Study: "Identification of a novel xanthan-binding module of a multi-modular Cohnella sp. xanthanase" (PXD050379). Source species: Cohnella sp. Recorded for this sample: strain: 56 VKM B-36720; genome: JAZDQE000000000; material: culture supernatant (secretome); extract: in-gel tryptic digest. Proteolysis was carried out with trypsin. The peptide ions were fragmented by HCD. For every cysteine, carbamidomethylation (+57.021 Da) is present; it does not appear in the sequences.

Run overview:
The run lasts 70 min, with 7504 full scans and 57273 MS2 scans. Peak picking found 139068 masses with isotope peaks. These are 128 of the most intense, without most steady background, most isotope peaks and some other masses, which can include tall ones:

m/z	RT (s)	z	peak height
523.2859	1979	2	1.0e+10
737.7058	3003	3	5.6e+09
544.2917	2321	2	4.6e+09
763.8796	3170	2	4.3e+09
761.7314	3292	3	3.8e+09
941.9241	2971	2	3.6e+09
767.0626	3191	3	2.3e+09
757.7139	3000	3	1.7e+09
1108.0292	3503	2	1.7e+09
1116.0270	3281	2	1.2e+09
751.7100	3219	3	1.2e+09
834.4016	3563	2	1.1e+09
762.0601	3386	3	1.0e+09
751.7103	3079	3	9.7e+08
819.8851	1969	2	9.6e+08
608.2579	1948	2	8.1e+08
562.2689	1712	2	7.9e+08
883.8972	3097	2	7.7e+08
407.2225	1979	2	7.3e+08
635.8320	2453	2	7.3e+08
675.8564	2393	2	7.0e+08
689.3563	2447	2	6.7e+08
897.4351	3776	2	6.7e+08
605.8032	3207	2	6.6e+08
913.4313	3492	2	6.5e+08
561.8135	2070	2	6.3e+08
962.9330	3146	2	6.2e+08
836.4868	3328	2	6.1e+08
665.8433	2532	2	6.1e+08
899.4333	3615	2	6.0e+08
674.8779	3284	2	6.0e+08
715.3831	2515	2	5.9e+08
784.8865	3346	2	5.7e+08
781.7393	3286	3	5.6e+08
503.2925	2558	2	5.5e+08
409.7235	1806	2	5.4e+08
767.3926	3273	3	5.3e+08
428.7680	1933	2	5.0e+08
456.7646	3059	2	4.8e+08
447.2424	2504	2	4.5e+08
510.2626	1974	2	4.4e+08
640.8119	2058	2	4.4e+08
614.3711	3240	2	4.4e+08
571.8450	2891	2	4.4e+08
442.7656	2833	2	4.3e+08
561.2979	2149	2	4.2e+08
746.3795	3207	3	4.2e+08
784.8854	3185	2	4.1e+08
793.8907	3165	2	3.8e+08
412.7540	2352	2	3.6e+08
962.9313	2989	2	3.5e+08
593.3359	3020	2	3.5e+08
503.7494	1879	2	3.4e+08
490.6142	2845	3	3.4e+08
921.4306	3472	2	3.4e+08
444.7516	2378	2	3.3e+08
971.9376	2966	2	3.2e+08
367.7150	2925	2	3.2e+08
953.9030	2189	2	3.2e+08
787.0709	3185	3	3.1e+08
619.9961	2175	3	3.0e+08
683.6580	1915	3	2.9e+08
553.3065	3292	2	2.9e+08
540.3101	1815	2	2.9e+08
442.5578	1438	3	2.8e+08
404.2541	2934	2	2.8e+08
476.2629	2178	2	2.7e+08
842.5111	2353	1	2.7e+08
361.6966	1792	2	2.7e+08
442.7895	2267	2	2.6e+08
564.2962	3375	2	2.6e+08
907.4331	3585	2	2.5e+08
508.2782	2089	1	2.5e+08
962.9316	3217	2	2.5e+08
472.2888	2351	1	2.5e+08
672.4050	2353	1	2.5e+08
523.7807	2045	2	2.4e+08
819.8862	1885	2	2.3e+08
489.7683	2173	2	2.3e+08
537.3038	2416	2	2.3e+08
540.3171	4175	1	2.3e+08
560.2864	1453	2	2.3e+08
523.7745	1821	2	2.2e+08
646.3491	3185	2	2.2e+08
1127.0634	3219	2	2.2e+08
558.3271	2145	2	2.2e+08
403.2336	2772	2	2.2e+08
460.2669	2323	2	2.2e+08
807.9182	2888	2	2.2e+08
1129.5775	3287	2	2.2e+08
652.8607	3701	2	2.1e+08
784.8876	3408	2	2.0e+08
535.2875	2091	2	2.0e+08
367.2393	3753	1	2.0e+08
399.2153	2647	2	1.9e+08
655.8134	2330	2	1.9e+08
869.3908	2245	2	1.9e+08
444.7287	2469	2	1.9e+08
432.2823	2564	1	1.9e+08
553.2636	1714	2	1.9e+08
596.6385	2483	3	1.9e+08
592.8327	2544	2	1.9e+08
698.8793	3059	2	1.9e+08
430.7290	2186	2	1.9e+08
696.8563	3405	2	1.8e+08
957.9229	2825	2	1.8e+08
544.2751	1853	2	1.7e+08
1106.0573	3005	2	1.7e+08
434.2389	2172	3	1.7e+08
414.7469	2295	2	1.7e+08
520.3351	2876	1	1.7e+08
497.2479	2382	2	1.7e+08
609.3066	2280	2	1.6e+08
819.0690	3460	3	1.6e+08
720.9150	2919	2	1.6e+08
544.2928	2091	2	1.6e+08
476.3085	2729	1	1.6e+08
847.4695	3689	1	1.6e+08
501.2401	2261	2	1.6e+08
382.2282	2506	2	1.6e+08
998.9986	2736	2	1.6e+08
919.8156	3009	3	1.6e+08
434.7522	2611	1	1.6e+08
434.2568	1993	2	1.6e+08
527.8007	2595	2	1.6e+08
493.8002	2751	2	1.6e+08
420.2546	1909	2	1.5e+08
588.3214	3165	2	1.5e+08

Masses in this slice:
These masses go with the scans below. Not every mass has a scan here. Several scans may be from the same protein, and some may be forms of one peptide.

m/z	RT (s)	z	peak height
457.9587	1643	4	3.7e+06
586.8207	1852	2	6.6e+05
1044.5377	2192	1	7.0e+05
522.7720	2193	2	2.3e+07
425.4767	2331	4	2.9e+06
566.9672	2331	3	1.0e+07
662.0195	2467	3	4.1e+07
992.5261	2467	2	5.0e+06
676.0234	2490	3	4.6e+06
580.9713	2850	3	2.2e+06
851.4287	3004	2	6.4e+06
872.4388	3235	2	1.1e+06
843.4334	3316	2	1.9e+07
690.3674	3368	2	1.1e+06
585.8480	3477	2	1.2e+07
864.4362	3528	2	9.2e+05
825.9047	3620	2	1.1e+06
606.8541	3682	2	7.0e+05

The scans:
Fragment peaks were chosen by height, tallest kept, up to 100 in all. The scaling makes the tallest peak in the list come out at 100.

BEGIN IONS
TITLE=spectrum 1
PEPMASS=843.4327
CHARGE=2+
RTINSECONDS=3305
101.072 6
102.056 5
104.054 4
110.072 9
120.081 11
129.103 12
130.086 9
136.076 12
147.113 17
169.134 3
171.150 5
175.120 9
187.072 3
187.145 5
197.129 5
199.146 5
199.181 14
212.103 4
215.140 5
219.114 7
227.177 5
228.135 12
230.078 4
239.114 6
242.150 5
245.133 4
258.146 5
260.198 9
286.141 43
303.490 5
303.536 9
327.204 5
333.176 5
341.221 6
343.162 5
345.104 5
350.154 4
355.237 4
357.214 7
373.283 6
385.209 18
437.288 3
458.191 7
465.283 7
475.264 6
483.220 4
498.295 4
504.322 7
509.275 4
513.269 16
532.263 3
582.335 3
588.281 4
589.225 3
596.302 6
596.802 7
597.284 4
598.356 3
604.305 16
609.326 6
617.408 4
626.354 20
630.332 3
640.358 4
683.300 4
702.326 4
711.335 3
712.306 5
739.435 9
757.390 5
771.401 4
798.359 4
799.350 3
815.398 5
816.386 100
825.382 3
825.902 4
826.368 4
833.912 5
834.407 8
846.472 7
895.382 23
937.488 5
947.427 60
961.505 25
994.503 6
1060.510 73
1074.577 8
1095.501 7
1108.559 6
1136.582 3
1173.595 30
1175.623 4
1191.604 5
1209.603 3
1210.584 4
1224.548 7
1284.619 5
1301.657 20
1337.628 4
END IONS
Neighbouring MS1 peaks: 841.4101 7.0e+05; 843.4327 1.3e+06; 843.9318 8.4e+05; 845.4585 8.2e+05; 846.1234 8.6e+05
Shortlist: {"ADVVQILMPDETQAR": 0.99}
From: Ketol-acid reductoisomerase (NADP(+)) (ilvC, A0ABT6TK08, Cohnella hashimotonis)
Annotation:
* 175.12 = y1
* 475.26 = y4
* 604.31 = y5
* 816.39 = y7
* 947.43 = y8
* 1060.51 = y9
* 1173.60 = y10
* 1301.66 = y11
* 187.07 = b2
* 286.14 = b3
* 385.21 = b4
* 513.27 = b5
* 626.35 = b6
* 739.44 = b7
* 1284.62 = y11-17
* 609.33 = b6-17
* 258.15 = a3
* 357.21 = a4
* 598.36 = a6
* 171.15 = internal VV-28
* 199.15 = internal VV
* 199.18 = internal IL-28
* 227.18 = internal IL
* 228.14 = internal VQ
* 242.15 = internal QI
* 245.13 = internal LM
* 327.20 = internal VVQ
* 341.22 = internal VQI
* 355.24 = internal QIL
* 101.07 = imm Q
* 102.06 = imm E
* 104.05 = imm M

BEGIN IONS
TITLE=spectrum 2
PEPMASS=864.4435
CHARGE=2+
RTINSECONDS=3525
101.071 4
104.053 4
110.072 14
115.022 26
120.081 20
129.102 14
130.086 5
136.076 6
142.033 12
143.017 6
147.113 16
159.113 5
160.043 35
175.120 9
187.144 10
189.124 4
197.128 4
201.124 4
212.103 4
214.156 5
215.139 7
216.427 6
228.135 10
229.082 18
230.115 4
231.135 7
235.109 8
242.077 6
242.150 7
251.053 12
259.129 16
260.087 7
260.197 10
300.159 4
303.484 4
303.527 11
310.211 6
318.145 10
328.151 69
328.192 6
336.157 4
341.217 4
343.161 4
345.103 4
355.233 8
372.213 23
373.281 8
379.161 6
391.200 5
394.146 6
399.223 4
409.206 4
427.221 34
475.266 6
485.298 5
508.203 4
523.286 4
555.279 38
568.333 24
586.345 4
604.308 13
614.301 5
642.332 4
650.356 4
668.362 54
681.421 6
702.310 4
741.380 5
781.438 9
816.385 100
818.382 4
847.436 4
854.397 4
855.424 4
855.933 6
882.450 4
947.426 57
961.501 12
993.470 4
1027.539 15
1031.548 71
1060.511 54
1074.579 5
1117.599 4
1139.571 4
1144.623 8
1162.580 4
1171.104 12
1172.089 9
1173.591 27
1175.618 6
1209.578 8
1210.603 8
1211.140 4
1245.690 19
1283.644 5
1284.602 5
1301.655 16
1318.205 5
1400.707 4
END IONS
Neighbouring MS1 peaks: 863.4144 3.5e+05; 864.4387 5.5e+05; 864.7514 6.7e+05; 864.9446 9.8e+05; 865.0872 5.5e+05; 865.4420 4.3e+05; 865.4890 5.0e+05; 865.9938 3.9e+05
Against scan 1, this peptide measures about 42.02 Da heavier. Recurring here: scan 1's y1, y4, y5, y7, y8, y9, y10 and y11. Moved by the same mass: that scan's b4 to 427.22, b5 to 555.28, b6 to 668.36.
Shortlist: {"[+42.0106]-ADVVQILMPDETQAR": 0.90}
From: Ketol-acid reductoisomerase (NADP(+)) (ilvC, A0ABT6TK08, Cohnella hashimotonis)
Annotation:
* 175.12 = y1
* 475.27 = y4
* 604.31 = y5
* 816.39 = y7
* 947.43 = y8
* 1060.51 = y9
* 1173.59 = y10
* 1301.66 = y11
* 1400.71 = y12
* 229.08 = b2
* 328.15 = b3
* 427.22 = b4
* 555.28 = b5
* 668.36 = b6
* 781.44 = b7
* 702.31 = y6-17
* 1283.64 = y11-18
* 642.33 = y11-18^2
* 409.21 = b4-18
* 650.36 = b6-18
* 300.16 = a3
* 399.22 = a4
* 855.42 = parent-18^2
* 855.93 = parent-17^2
* 212.10 = internal TQ-18
* 214.16 = internal QI-28
* 228.14 = internal VQ
* 230.12 = internal TQ
* 242.15 = internal QI
* 341.22 = internal VQI
* 355.23 = internal QIL
* 101.07 = imm Q
* 104.05 = imm M

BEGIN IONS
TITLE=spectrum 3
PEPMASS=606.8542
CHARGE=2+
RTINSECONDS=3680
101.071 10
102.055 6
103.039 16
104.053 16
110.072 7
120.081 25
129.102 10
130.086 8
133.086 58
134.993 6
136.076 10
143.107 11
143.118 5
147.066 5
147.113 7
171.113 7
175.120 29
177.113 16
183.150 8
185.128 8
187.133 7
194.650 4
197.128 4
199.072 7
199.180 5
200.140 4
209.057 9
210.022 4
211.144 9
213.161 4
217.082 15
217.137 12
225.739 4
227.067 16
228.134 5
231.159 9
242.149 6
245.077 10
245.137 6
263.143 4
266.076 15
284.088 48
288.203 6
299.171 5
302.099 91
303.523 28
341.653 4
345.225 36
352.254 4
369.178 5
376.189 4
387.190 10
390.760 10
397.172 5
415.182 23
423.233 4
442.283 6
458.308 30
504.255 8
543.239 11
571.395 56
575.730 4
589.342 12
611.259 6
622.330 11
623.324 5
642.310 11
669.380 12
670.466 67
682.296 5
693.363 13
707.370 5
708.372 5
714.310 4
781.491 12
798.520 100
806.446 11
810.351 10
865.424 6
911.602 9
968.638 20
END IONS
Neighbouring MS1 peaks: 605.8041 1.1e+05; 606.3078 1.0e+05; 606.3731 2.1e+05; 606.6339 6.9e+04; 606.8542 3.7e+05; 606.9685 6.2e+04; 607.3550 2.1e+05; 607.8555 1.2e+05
Shortlist: {"[+42.0106]-DSGLQVIIGLR": 0.85, "other": 0.15}
From: Ketol-acid reductoisomerase (NADP(+)) (ilvC, A0ABT6TK08, Cohnella hashimotonis)
Annotation:
* 175.12 = y1
* 288.20 = y2
* 345.23 = y3
* 458.31 = y4
* 571.40 = y5
* 670.47 = y6
* 798.52 = y7
* 911.60 = y8
* 968.64 = y9
* 245.08 = b2
* 302.10 = b3
* 415.18 = b4
* 543.24 = b5
* 642.31 = b6
* 781.49 = y7-17
* 227.07 = b2-18
* 284.09 = b3-18
* 397.17 = b4-18
* 217.08 = a2
* 387.19 = a4
* 143.12 = internal GL-28
* 171.11 = internal GL
* 200.14 = internal QV-28
* 213.16 = internal VI
* 228.13 = internal QV
* 242.15 = internal LQ
* 299.17 = internal GLQ
* 101.07 = imm Q

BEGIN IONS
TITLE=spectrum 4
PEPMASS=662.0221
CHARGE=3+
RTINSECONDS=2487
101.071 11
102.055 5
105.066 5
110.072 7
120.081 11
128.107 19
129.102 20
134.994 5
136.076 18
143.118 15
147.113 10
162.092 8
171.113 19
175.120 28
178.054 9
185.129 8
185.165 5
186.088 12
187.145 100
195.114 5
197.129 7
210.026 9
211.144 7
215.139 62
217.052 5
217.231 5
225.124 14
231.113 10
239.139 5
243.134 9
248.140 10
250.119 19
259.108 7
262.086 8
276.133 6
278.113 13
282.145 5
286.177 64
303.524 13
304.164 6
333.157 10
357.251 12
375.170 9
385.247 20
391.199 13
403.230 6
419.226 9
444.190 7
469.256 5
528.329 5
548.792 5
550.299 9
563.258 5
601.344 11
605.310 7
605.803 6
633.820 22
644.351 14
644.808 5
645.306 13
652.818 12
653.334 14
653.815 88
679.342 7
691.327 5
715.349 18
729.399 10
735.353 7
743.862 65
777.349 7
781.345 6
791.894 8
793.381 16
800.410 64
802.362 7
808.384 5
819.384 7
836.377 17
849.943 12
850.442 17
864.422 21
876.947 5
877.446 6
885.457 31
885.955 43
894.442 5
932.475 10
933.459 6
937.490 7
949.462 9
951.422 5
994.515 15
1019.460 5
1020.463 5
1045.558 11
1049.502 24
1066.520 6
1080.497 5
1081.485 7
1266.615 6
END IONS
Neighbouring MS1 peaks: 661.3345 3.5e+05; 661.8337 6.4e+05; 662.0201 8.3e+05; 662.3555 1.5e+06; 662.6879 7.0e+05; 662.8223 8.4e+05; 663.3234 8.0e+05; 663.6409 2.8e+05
Shortlist: {"TIAVIGYGSQGHAQAQNLR": 0.99}
From: Ketol-acid reductoisomerase (NADP(+)) (ilvC, A0ABT6TK08, Cohnella hashimotonis)
Annotation:
* 175.12 = y1
* 601.34 = y5
* 729.40 = y6
* 937.49 = y8
* 469.26 = y8^2
* 994.52 = y9
* 605.31 = y11^2
* 1266.62 = y12
* 633.82 = y12^2
* 715.35 = y13^2
* 743.86 = y14^2
* 800.41 = y15^2
* 849.94 = y16^2
* 885.46 = y17^2
* 215.14 = b2
* 286.18 = b3
* 385.25 = b4
* 791.89 = b16^2
* 735.35 = y14-17^2
* 876.95 = y17-17^2
* 197.13 = b2-18
* 187.15 = a2
* 357.25 = a4
* 143.12 = internal AV-28
* 171.11 = internal AV
* 185.13 = internal IA
* 186.09 = internal QG
* 278.11 = internal GYG
* 391.20 = internal IGYG
* 101.07 = imm Q
* 110.07 = imm H
* 136.08 = imm Y
* 850.44 = y16^2 M+1
* 877.45 = y17-17^2 M+1
* 885.96 = y17^2 M+1

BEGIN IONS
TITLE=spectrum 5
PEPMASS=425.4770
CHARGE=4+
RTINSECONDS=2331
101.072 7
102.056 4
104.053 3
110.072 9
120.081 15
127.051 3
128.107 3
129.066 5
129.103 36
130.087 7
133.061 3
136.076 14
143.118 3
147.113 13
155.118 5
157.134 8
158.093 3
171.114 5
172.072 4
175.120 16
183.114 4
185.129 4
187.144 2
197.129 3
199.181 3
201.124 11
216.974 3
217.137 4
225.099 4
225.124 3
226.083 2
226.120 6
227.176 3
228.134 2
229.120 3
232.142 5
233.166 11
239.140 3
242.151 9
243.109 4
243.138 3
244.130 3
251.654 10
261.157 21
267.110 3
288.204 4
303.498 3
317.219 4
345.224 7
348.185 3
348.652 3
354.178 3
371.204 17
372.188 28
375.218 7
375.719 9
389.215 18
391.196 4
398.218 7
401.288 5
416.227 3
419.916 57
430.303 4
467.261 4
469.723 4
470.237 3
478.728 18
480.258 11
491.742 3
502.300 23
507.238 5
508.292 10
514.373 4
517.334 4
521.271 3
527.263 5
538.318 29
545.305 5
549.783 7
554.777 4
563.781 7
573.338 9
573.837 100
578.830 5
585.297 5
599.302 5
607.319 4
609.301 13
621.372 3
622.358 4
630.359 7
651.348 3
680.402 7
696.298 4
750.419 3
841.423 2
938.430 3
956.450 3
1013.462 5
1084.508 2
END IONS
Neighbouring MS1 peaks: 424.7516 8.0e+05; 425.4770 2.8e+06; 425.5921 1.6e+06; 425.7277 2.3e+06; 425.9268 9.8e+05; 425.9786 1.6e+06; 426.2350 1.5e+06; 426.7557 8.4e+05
Shortlist: {"LFHEKDADLGALQNK": 0.99}
From: Ketol-acid reductoisomerase (NADP(+)) (ilvC, A0ABT6TK08, Cohnella hashimotonis)
Annotation:
* 147.11 = y1
* 389.22 = y3
* 502.30 = y4
* 251.65 = y4^2
* 573.34 = y5
* 630.36 = y6
* 398.22 = b3
* 527.26 = b4
* 841.42 = b7
* 956.45 = b8
* 478.73 = b8^2
* 563.78 = b10^2
* 599.30 = b11^2
* 129.10 = y1-18
* 130.09 = y1-17
* 244.13 = y2-17
* 371.20 = y3-18
* 372.19 = y3-17
* 243.14 = y4-17^2
* 469.72 = b8-18^2
* 554.78 = b10-18^2
* 233.17 = a2
* 242.15 = internal LGA
* 101.07 = imm Q
* 102.06 = imm E
* 110.07 = imm H
* 120.08 = imm F

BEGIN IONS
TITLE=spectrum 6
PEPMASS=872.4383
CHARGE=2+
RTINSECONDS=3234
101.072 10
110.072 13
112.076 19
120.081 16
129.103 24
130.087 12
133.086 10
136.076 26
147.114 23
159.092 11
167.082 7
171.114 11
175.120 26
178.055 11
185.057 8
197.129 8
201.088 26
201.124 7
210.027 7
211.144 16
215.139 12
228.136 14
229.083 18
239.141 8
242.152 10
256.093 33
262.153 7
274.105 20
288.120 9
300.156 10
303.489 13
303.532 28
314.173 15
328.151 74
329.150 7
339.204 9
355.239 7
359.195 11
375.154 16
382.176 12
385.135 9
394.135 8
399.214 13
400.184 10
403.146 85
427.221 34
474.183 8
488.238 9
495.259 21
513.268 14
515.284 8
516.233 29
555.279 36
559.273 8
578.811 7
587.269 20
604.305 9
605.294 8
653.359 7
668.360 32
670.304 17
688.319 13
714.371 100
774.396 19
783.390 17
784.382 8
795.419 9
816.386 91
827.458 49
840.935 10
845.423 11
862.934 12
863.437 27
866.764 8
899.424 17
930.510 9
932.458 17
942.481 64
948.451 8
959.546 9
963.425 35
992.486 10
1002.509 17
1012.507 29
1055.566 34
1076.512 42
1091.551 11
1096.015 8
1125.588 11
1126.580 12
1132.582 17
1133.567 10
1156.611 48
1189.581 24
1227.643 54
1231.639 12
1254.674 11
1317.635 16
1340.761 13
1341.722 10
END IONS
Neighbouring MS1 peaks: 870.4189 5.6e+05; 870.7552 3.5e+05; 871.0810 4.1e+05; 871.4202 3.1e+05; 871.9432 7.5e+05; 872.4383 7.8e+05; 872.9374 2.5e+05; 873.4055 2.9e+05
Compared with scan 2, this peptide measures about 15.99 Da heavier. Shared peaks include that scan's b2, b3, b4, b5, b6, y1, y5 and y7. Shifted by that mass: that scan's y8 to 963.43, y9 to 1076.51, y10 to 1189.58, y11 to 1317.64.
Shortlist: {"[+42.0106]-ADVVQILM[+15.9949]PDETQAR": 0.90}
From: Ketol-acid reductoisomerase (NADP(+)) (ilvC, A0ABT6TK08, Cohnella hashimotonis)
Annotation:
* 175.12 = y1
* 604.31 = y5
* 816.39 = y7
* 963.43 = y8
* 1076.51 = y9
* 1189.58 = y10
* 1317.64 = y11
* 229.08 = b2
* 328.15 = b3
* 427.22 = b4
* 555.28 = b5
* 668.36 = b6
* 400.18 = y7-17^2
* 899.42 = y8-64
* 1012.51 = y9-64
* 1125.59 = y10-64
* 201.09 = a2
* 300.16 = a3
* 863.44 = parent-18^2
* 314.17 = internal DVV
* 474.18 = internal DETQ
* 101.07 = imm Q

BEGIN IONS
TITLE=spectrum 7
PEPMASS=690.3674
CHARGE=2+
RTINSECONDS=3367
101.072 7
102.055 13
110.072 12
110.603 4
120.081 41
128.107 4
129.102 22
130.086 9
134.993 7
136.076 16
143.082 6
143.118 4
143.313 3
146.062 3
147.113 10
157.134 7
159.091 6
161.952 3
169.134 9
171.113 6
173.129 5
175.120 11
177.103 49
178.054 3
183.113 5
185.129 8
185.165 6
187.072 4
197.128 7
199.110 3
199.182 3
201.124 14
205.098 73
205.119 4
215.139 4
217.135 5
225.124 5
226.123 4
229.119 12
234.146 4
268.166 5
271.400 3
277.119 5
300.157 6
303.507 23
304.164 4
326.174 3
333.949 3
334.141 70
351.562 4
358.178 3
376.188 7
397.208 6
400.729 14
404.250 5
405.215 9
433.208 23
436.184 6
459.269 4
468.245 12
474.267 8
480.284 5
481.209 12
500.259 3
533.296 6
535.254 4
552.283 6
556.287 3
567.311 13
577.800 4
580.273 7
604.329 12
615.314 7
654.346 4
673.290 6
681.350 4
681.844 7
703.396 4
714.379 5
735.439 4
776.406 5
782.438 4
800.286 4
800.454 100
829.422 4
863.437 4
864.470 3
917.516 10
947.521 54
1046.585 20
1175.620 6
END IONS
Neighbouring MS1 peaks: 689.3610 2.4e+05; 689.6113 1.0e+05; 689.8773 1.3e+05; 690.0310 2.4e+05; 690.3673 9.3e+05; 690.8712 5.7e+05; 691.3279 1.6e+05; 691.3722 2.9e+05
Shortlist: {"GFEVFPVAEAVSK": 0.99}
From: Ketol-acid reductoisomerase (NADP(+)) (ilvC, A0ABT6TK08, Cohnella hashimotonis)
Annotation:
* 147.11 = y1
* 234.15 = y2
* 404.25 = y4
* 533.30 = y5
* 604.33 = y6
* 703.40 = y7
* 800.45 = y8
* 400.73 = y8^2
* 947.52 = y9
* 474.27 = y9^2
* 1046.59 = y10
* 1175.62 = y11
* 205.10 = b2
* 334.14 = b3
* 433.21 = b4
* 580.27 = b5
* 776.41 = b7
* 129.10 = y1-18
* 130.09 = y1-17
* 782.44 = y8-18
* 829.42 = b8-18
* 177.10 = a2
* 405.22 = a4
* 552.28 = a5
* 681.35 = parent-18^2
* 681.84 = parent-17^2
* 143.12 = internal VA-28
* 169.13 = internal PV-28
* 171.11 = internal VA
* 197.13 = internal PV
* 201.12 = internal EV-28
* 229.12 = internal EV
* 268.17 = internal PVA
* 277.12 = internal FE
* 300.16 = internal VAE
* 358.18 = internal FEV-18
* 376.19 = internal FEV
* 397.21 = internal PVAE
* 468.25 = internal PVAEA
* 567.31 = internal PVAEAV
* 102.06 = imm E
* 120.08 = imm F

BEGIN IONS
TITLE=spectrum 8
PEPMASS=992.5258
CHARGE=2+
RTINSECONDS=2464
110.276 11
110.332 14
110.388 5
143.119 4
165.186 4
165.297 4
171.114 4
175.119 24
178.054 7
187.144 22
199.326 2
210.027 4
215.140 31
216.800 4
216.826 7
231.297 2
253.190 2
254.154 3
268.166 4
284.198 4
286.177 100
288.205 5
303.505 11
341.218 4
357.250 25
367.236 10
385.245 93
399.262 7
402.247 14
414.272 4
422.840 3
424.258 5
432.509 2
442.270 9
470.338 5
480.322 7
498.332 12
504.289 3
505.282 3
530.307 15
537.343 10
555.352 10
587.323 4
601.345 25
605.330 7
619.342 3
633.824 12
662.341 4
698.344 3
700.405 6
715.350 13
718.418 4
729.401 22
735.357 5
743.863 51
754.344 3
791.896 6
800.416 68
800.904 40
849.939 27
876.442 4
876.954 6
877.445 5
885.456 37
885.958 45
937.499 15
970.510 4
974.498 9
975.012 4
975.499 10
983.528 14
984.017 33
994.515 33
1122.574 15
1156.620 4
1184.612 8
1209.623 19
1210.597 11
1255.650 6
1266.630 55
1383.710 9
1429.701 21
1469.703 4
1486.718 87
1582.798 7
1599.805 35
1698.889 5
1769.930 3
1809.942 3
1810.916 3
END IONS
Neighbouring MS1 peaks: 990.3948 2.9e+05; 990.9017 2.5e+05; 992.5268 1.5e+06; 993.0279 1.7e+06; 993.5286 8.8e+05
The same neutral mass as scan 4, in a different charge state and at about the same time. Recurring here: scan 4's y9, y12, y12^2, y13^2, y14^2, y15^2, y16^2 and y17^2.
Shortlist: {"TIAVIGYGSQGHAQAQNLR": 0.99}
From: Ketol-acid reductoisomerase (NADP(+)) (ilvC, A0ABT6TK08, Cohnella hashimotonis)
Annotation:
* 175.12 = y1
* 288.21 = y2
* 402.25 = y3
* 530.31 = y4
* 601.35 = y5
* 729.40 = y6
* 937.50 = y8
* 994.52 = y9
* 1122.57 = y10
* 1209.62 = y11
* 1266.63 = y12
* 633.82 = y12^2
* 1429.70 = y13
* 715.35 = y13^2
* 1486.72 = y14
* 743.86 = y14^2
* 1599.81 = y15
* 800.42 = y15^2
* 1698.89 = y16
* 849.94 = y16^2
* 1769.93 = y17
* 885.46 = y17^2
* 215.14 = b2
* 286.18 = b3
* 385.25 = b4
* 498.33 = b5
* 555.35 = b6
* 718.42 = b7
* 1184.61 = b12
* 1255.65 = b13
* 1383.71 = b14
* 1582.80 = b16
* 791.90 = b16^2
* 1809.94 = b18
* 1469.70 = y14-17
* 735.36 = y14-17^2
* 876.44 = y17-18^2
* 876.95 = y17-17^2
* 268.17 = b3-18
* 367.24 = b4-18
* 480.32 = b5-18
* 537.34 = b6-18
* 700.41 = b7-18
* 187.14 = a2
* 357.25 = a4
* 470.34 = a5
* 1156.62 = a12
* 983.53 = parent-18^2
* 984.02 = parent-17^2
* 143.12 = internal AV-28
* 171.11 = internal AV
* 284.20 = internal IAV
* 341.22 = internal AVIG
* 885.96 = y17^2 M+1

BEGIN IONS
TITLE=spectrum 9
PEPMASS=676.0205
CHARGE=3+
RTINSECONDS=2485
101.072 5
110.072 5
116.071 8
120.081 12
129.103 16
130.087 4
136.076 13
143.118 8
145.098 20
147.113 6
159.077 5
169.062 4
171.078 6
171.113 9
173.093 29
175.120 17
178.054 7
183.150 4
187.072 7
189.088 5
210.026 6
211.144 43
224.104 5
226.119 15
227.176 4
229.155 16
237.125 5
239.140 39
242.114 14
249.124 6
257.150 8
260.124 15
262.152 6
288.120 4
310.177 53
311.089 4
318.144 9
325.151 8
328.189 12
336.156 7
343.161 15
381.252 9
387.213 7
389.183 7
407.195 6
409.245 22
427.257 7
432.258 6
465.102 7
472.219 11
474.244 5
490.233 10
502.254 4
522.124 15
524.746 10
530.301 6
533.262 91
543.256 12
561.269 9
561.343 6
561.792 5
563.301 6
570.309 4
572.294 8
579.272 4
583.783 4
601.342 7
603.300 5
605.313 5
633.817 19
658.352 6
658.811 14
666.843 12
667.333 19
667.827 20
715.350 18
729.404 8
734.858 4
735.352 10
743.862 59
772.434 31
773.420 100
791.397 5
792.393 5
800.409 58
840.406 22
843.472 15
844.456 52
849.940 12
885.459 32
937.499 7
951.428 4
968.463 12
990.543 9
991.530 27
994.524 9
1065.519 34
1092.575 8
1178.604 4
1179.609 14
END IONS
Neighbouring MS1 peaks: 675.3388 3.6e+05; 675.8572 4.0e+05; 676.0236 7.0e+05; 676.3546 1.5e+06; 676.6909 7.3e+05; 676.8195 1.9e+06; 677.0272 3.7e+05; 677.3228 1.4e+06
Against scan 4, this peptide measures about 42.00 Da heavier. Recurring here: scan 4's y9, y11^2, y12^2, y13^2, y14^2, y15^2, y16^2 and y17^2.
Shortlist: {"[+42.0106]-TIAVIGYGSQGHAQAQNLR": 0.75, "other": 0.25}
From: Ketol-acid reductoisomerase (NADP(+)) (ilvC, A0ABT6TK08, Cohnella hashimotonis), if the peptide is right
Annotation:
* 175.12 = y1
* 530.30 = y4
* 601.34 = y5
* 729.40 = y6
* 937.50 = y8
* 994.52 = y9
* 561.79 = y10^2
* 605.31 = y11^2
* 633.82 = y12^2
* 715.35 = y13^2
* 743.86 = y14^2
* 800.41 = y15^2
* 849.94 = y16^2
* 885.46 = y17^2
* 257.15 = b2
* 328.19 = b3
* 427.26 = b4
* 734.86 = y14-18^2
* 735.35 = y14-17^2
* 791.40 = y15-18^2
* 239.14 = b2-18
* 310.18 = b3-18
* 409.25 = b4-18
* 116.07 = a1
* 229.16 = a2
* 101.07 = imm Q
* 110.07 = imm H
* 136.08 = imm Y

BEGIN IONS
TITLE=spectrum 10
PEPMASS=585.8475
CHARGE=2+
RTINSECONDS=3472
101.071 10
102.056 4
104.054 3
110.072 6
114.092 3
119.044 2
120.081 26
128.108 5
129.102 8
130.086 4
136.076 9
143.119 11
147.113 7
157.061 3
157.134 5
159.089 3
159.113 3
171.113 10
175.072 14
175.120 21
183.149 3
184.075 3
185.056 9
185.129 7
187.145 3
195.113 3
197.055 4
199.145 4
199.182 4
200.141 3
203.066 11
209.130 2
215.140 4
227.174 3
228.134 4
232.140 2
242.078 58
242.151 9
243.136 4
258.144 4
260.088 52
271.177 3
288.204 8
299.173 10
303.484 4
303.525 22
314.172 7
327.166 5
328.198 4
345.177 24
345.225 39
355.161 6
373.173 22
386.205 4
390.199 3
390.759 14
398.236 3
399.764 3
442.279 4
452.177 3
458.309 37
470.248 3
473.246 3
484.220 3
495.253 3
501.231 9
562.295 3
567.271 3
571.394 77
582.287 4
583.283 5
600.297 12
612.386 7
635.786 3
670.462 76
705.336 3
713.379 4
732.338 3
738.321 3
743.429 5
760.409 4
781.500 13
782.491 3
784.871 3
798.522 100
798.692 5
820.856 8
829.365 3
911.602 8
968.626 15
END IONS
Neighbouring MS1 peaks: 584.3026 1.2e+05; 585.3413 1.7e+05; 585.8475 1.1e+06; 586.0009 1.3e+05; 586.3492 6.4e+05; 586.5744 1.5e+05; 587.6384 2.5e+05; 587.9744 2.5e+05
Against scan 3, this peptide measures about 42.01 Da lighter. Shared peaks include that scan's y2, y3, y4, y5, y6, y7, y8 and y9. Moved by the same mass: scan 3's b2 to 203.07, b3 to 260.09, b4 to 373.17, b5 to 501.23, b6 to 600.30.
Shortlist: {"DSGLQVIIGLR": 0.99}
From: Ketol-acid reductoisomerase (NADP(+)) (ilvC, A0ABT6TK08, Cohnella hashimotonis)
Annotation:
* 175.12 = y1
* 288.20 = y2
* 345.23 = y3
* 458.31 = y4
* 571.39 = y5
* 670.46 = y6
* 798.52 = y7
* 399.76 = y7^2
* 911.60 = y8
* 968.63 = y9
* 203.07 = b2
* 260.09 = b3
* 373.17 = b4
* 501.23 = b5
* 600.30 = b6
* 713.38 = b7
* 271.18 = y2-17
* 328.20 = y3-17
* 781.50 = y7-17
* 185.06 = b2-18
* 242.08 = b3-18
* 355.16 = b4-18
* 582.29 = b6-18
* 175.07 = a2
* 345.18 = a4
* 143.12 = internal GL-28
* 171.11 = internal GL
* 199.18 = internal II-28
* 200.14 = internal QV-28
* 227.17 = internal II
* 228.13 = internal QV
* 242.15 = internal LQ
* 258.14 = internal SGL
* 299.17 = internal GLQ
* 386.21 = internal SGLQ
* 101.07 = imm Q

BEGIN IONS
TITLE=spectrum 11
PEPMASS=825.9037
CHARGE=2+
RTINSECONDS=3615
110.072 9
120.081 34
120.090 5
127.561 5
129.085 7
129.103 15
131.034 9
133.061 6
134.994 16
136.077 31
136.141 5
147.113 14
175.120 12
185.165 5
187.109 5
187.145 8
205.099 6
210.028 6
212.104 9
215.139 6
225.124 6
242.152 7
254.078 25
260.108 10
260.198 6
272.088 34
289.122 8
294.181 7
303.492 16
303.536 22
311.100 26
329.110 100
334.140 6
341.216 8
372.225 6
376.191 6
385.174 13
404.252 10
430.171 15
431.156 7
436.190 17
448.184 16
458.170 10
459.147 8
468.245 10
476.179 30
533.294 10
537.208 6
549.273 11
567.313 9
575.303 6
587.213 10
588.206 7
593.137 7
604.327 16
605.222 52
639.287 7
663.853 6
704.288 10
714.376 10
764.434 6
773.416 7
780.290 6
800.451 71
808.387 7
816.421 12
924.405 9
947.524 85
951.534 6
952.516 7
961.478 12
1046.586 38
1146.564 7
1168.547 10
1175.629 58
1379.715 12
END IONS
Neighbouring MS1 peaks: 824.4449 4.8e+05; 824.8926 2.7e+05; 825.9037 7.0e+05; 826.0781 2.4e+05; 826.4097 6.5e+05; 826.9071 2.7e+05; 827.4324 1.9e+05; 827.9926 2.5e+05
Compared with scan 7, the neutral mass is about 271.07 Da heavier. Recurring here: scan 7's y1, y4, y5, y6, y8, y9, y10 and y11. Shifted by that mass: scan 7's b2 to 476.18 (b4 here), b3 to 605.22 (b5 here), b4 to 704.29 (b6 here).
Shortlist: {"[+42.0106]-NDGFEVFPVAEAVSK": 0.70, "other": 0.30}
From: Ketol-acid reductoisomerase (NADP(+)) (ilvC, A0ABT6TK08, Cohnella hashimotonis), if the peptide is right
Annotation:
* 147.11 = y1
* 404.25 = y4
* 533.29 = y5
* 604.33 = y6
* 800.45 = y8
* 947.52 = y9
* 1046.59 = y10
* 1175.63 = y11
* 1379.72 = y13
* 272.09 = b2
* 329.11 = b3
* 476.18 = b4
* 605.22 = b5
* 704.29 = b6
* 129.10 = y1-18
* 254.08 = b2-18
* 311.10 = b3-18
* 458.17 = b4-18
* 459.15 = b4-17
* 587.21 = b5-18
* 448.18 = a4
* 187.11 = internal VS
* 205.10 = internal GF
* 334.14 = internal GFE
* 468.25 = internal PVAEA
* 567.31 = internal PVAEAV
* 120.08 = imm F

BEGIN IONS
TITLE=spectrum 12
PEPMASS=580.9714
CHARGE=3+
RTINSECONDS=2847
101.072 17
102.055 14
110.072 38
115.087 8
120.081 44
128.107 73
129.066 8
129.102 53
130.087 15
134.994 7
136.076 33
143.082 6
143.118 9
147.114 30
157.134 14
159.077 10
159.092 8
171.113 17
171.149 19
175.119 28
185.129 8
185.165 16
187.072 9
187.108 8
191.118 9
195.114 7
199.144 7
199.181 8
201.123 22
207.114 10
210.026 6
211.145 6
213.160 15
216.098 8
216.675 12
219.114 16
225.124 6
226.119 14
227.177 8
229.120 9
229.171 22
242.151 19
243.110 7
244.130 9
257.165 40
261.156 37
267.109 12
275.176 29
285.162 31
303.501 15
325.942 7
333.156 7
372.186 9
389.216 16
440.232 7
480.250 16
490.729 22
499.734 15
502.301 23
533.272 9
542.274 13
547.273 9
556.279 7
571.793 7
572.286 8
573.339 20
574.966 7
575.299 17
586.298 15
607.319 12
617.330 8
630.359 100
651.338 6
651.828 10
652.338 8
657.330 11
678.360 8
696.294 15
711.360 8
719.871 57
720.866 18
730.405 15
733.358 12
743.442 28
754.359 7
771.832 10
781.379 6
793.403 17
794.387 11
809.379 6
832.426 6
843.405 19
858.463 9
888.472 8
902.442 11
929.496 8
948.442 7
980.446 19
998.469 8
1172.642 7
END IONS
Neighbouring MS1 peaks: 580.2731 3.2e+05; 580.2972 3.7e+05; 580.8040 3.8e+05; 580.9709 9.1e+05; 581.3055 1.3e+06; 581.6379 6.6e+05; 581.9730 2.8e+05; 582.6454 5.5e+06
Relative to scan 5, this peptide measures about 42.01 Da heavier. Recurring here: scan 5's y1, y3, y4, y5 and y6. Shifted by that mass, divided by the ion's charge: that scan's b3 to 440.23, b8 to 998.47, b8^2 to 499.73.
Shortlist: {"[+42.0106]-LFHEKDADLGALQNK": 0.80, "other": 0.20}
From: Ketol-acid reductoisomerase (NADP(+)) (ilvC, A0ABT6TK08, Cohnella hashimotonis), if the peptide is right
Annotation:
* 147.11 = y1
* 261.16 = y2
* 389.22 = y3
* 195.11 = y3^2
* 502.30 = y4
* 573.34 = y5
* 630.36 = y6
* 743.44 = y7
* 858.46 = y8
* 929.50 = y9
* 1172.64 = y11
* 651.34 = y12^2
* 719.87 = y13^2
* 480.25 = y13^3
* 793.40 = y14^2
* 440.23 = b3
* 998.47 = b8
* 499.73 = b8^2
* 556.28 = b9^2
* 129.10 = y1-18
* 130.09 = y1-17
* 244.13 = y2-17
* 372.19 = y3-17
* 711.36 = y13-17^2
* 285.16 = b2-18
* 794.39 = b6-18
* 980.45 = b8-18
* 490.73 = b8-18^2
* 547.27 = b9-18^2
* 128.11 = a1
* 275.18 = a2
* 574.97 = parent-18^3
* 575.30 = parent-17^3
* 129.07 = internal GA
* 143.12 = internal LG-28
* 157.13 = internal AL-28
* 159.08 = internal DA-28
* 171.11 = internal LG
* 185.13 = internal AL
* 187.07 = internal DA
* 201.12 = internal DL-28
* 229.12 = internal DL
* 242.15 = internal LQ
* 243.11 = internal QN
* 267.11 = internal HE
* 542.27 = internal FHEK
* 101.07 = imm Q
* 102.06 = imm E
* 110.07 = imm H
* 120.08 = imm F

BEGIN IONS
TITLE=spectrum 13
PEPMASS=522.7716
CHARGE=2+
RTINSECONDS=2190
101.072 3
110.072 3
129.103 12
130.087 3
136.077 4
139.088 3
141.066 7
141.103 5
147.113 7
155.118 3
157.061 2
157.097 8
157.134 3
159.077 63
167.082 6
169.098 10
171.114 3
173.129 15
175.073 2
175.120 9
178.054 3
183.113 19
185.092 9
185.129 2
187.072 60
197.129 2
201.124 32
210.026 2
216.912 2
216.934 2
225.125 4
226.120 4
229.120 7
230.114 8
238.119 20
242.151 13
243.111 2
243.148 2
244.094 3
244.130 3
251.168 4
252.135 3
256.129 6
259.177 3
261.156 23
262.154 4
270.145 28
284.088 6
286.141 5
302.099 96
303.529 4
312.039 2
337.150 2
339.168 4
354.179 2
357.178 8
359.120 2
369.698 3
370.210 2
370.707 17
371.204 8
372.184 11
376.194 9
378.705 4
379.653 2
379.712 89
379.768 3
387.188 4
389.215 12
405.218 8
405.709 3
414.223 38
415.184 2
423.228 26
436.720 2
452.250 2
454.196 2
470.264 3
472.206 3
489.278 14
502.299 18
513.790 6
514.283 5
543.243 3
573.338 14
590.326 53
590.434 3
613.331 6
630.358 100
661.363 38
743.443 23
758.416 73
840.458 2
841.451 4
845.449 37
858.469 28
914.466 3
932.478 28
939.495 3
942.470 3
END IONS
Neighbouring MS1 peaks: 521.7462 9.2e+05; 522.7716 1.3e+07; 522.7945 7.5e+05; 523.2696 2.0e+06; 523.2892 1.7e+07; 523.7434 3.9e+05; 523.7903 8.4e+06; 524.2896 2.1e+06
Relative to scan 5, the neutral mass is about 654.35 Da lighter. Recurring here: that scan's y1, y3, y4, y5 and y6. Moved by the same mass: scan 5's b7 to 187.07 (b2 here), b8 to 302.10 (b3 here).
Shortlist: {"DADLGALQNK": 0.99}
From: Ketol-acid reductoisomerase (NADP(+)) (ilvC, A0ABT6TK08, Cohnella hashimotonis)
Annotation:
* 147.11 = y1
* 261.16 = y2
* 389.22 = y3
* 502.30 = y4
* 573.34 = y5
* 630.36 = y6
* 743.44 = y7
* 858.47 = y8
* 187.07 = b2
* 302.10 = b3
* 415.18 = b4
* 472.21 = b5
* 543.24 = b6
* 129.10 = y1-18
* 130.09 = y1-17
* 243.15 = y2-18
* 244.13 = y2-17
* 371.20 = y3-18
* 613.33 = y6-17
* 840.46 = y8-18
* 841.45 = y8-17
* 284.09 = b3-18
* 454.20 = b5-18
* 159.08 = a2
* 387.19 = a4
* 242.15 = internal LGA
* 286.14 = internal DLG
* 357.18 = internal ADLG
* 370.21 = internal GALQ
* 101.07 = imm Q
Another precursor seems to contribute: LSSPATLNSR, charge 2, m/z 523.29; its peaks: y1 175.12, b2 201.12, y3 376.19, y4 489.28, y5 590.33, y6 661.36, y7 758.42, y8 845.45, y9 932.48

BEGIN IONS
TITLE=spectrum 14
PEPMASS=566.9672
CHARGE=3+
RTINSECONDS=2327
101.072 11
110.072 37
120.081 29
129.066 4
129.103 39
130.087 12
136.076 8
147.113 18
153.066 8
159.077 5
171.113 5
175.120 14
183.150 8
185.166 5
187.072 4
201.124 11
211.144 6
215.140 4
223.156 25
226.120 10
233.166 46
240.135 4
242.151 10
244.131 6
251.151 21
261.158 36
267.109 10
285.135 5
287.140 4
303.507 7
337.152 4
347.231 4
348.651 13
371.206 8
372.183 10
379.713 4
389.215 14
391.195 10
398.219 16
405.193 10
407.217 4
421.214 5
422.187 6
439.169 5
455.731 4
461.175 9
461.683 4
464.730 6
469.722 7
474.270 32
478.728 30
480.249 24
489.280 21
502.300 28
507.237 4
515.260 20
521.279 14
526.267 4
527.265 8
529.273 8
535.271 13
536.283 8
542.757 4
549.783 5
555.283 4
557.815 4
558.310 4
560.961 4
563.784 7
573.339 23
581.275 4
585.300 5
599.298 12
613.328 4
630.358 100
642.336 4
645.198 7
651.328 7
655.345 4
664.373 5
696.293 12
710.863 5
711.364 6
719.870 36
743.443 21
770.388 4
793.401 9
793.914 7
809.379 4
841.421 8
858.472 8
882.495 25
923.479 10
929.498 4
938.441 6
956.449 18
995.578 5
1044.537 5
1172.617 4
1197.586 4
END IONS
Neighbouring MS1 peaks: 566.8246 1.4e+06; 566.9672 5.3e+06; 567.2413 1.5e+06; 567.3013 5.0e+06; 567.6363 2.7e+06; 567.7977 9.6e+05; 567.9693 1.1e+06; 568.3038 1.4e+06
The same neutral mass as scan 5, in a different charge state and at about the same time. Recurring here: scan 5's b8^2, b10^2, b11^2, y1, y3, y4, y5 and y6.
Shortlist: {"LFHEKDADLGALQNK": 0.99}
From: Ketol-acid reductoisomerase (NADP(+)) (ilvC, A0ABT6TK08, Cohnella hashimotonis)
Annotation:
* 147.11 = y1
* 389.22 = y3
* 502.30 = y4
* 573.34 = y5
* 630.36 = y6
* 743.44 = y7
* 858.47 = y8
* 929.50 = y9
* 1044.54 = y10
* 1172.62 = y11
* 480.25 = y13^3
* 793.40 = y14^2
* 529.27 = y14^3
* 261.16 = b2
* 398.22 = b3
* 527.27 = b4
* 770.39 = b6
* 841.42 = b7
* 421.21 = b7^2
* 956.45 = b8
* 478.73 = b8^2
* 535.27 = b9^2
* 563.78 = b10^2
* 1197.59 = b11
* 599.30 = b11^2
* 719.87 = b13^2
* 129.10 = y1-18
* 130.09 = y1-17
* 244.13 = y2-17
* 371.21 = y3-18
* 372.18 = y3-17
* 613.33 = y6-17
* 642.34 = y12-18^2
* 938.44 = b8-18
* 469.72 = b8-18^2
* 526.27 = b9-18^2
* 710.86 = b13-18^2
* 711.36 = b13-17^2
* 233.17 = a2
* 560.96 = parent-18^3
* 129.07 = internal GA
* 159.08 = internal DA-28
* 171.11 = internal LG
* 187.07 = internal DA
* 242.15 = internal LQ
* 267.11 = internal HE
* 285.14 = internal FH
* 101.07 = imm Q
* 110.07 = imm H
* 120.08 = imm F

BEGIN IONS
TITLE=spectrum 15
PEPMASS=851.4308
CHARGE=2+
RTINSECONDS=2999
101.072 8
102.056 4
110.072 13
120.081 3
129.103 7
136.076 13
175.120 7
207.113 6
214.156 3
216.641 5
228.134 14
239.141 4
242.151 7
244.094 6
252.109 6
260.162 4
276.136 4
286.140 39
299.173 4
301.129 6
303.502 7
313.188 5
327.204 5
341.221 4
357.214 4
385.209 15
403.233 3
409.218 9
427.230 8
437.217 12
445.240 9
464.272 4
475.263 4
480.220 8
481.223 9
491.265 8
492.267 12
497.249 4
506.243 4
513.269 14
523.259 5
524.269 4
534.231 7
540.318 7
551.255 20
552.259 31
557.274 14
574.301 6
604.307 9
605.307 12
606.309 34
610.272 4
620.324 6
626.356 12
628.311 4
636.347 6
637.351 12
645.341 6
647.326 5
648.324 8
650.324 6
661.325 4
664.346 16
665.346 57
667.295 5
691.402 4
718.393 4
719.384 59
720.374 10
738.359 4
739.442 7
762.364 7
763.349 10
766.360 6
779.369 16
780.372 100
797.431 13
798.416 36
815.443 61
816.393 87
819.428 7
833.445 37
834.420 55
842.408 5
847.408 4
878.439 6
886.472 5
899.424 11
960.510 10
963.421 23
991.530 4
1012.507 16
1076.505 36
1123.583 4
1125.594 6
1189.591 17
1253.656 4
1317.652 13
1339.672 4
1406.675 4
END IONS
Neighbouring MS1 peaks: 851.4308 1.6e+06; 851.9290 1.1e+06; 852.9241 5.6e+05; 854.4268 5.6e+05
Relative to scan 1, this peptide measures about 16.00 Da heavier. Recurring here: that scan's b4, b5, b6, b7, y1, y4, y5 and y7. Moved by the same mass: that scan's y8 to 963.42, y9 to 1076.51, y10 to 1189.59, y11 to 1317.65.
Shortlist: {"ADVVQILM[+15.9949]PDETQAR": 0.99}
From: Ketol-acid reductoisomerase (NADP(+)) (ilvC, A0ABT6TK08, Cohnella hashimotonis)
Annotation:
* 175.12 = y1
* 475.26 = y4
* 604.31 = y5
* 816.39 = y7
* 963.42 = y8
* 1076.51 = y9
* 1189.59 = y10
* 1317.65 = y11
* 286.14 = b3
* 385.21 = b4
* 513.27 = b5
* 626.36 = b6
* 739.44 = b7
* 886.47 = b8
* 899.42 = y8-64
* 1012.51 = y9-64
* 1125.59 = y10-64
* 1253.66 = y11-64
* 650.32 = y11-18^2
* 357.21 = a4
* 819.43 = parent-64^2
* 327.20 = internal VVQ
* 341.22 = internal VQI
* 101.07 = imm Q
* 102.06 = imm E

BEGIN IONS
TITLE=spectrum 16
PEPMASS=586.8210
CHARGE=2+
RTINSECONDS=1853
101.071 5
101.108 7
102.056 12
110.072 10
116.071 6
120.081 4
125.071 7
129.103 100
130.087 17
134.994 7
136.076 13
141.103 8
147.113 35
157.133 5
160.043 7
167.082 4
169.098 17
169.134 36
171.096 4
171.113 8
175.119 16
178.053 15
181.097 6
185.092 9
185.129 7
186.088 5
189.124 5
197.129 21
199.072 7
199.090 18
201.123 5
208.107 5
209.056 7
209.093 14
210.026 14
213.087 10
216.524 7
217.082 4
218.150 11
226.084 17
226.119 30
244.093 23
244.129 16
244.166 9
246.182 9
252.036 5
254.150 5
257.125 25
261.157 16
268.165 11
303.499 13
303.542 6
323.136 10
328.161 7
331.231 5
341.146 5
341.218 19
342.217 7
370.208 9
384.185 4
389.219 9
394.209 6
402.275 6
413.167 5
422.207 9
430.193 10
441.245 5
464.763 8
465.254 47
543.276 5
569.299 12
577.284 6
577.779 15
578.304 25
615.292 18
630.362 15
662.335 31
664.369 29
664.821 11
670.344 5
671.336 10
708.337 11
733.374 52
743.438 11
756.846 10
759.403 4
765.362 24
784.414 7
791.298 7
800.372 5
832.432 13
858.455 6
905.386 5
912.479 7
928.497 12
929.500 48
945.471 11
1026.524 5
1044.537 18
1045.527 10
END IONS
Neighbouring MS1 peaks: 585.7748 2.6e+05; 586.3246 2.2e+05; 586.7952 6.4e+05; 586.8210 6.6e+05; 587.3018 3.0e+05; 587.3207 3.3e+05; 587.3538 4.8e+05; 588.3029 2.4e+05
Against scan 13, this peptide measures about 128.10 Da heavier. Shared peaks include scan 13's y1, y2, y3, y6, y7 and y8. Shifted by that mass: that scan's b3 to 430.19 (b4 here), b4 to 543.28 (b5 here), b6 to 671.34 (b7 here).
Shortlist: {"KDADLGALQNK": 0.99}
From: Ketol-acid reductoisomerase (NADP(+)) (ilvC, A0ABT6TK08, Cohnella hashimotonis)
Annotation:
* 147.11 = y1
* 261.16 = y2
* 389.22 = y3
* 630.36 = y6
* 743.44 = y7
* 858.46 = y8
* 929.50 = y9
* 465.25 = y9^2
* 1044.54 = y10
* 244.13 = b2
* 430.19 = b4
* 543.28 = b5
* 671.34 = b7
* 784.41 = b8
* 912.48 = b9
* 1026.52 = b10
* 129.10 = y1-18
* 130.09 = y1-17
* 226.12 = b2-18
* 413.17 = b4-17
* 101.11 = a1
* 578.30 = parent-17^2
* 370.21 = internal GALQ
* 101.07 = imm Q

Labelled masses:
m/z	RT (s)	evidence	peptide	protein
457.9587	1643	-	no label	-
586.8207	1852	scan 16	KDADLGALQNK	ilvC
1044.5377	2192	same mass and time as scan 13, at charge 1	DADLGALQNK	ilvC
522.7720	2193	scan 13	DADLGALQNK	ilvC
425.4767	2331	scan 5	LFHEKDADLGALQNK	ilvC
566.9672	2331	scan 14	LFHEKDADLGALQNK	ilvC
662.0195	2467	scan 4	TIAVIGYGSQGHAQAQNLR	ilvC
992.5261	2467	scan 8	TIAVIGYGSQGHAQAQNLR	ilvC
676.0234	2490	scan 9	[+42.0106]-TIAVIGYGSQGHAQAQNLR (uncertain)	ilvC, if the peptide is right
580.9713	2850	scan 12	[+42.0106]-LFHEKDADLGALQNK (uncertain)	ilvC, if the peptide is right
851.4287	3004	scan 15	ADVVQILM[+15.9949]PDETQAR	ilvC
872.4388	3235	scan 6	[+42.0106]-ADVVQILM[+15.9949]PDETQAR	ilvC
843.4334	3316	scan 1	ADVVQILMPDETQAR	ilvC
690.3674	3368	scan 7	GFEVFPVAEAVSK	ilvC
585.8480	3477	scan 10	DSGLQVIIGLR	ilvC
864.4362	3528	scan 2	[+42.0106]-ADVVQILMPDETQAR	ilvC
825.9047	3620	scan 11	[+42.0106]-NDGFEVFPVAEAVSK (uncertain)	ilvC, if the peptide is right
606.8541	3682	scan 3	[+42.0106]-DSGLQVIIGLR	ilvC

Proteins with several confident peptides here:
- Scans 1, 2, 3, 4, 5, 6, 7, 8, 10, 13, 14, 15 and 16: 7 peptides of Ketol-acid reductoisomerase (NADP(+)) (ilvC, A0ABT6TK08, Cohnella hashimotonis). These scans cover residues 5-49 and 61-88 of its 330 residues. Scans 9, 11 and 12 may belong here too.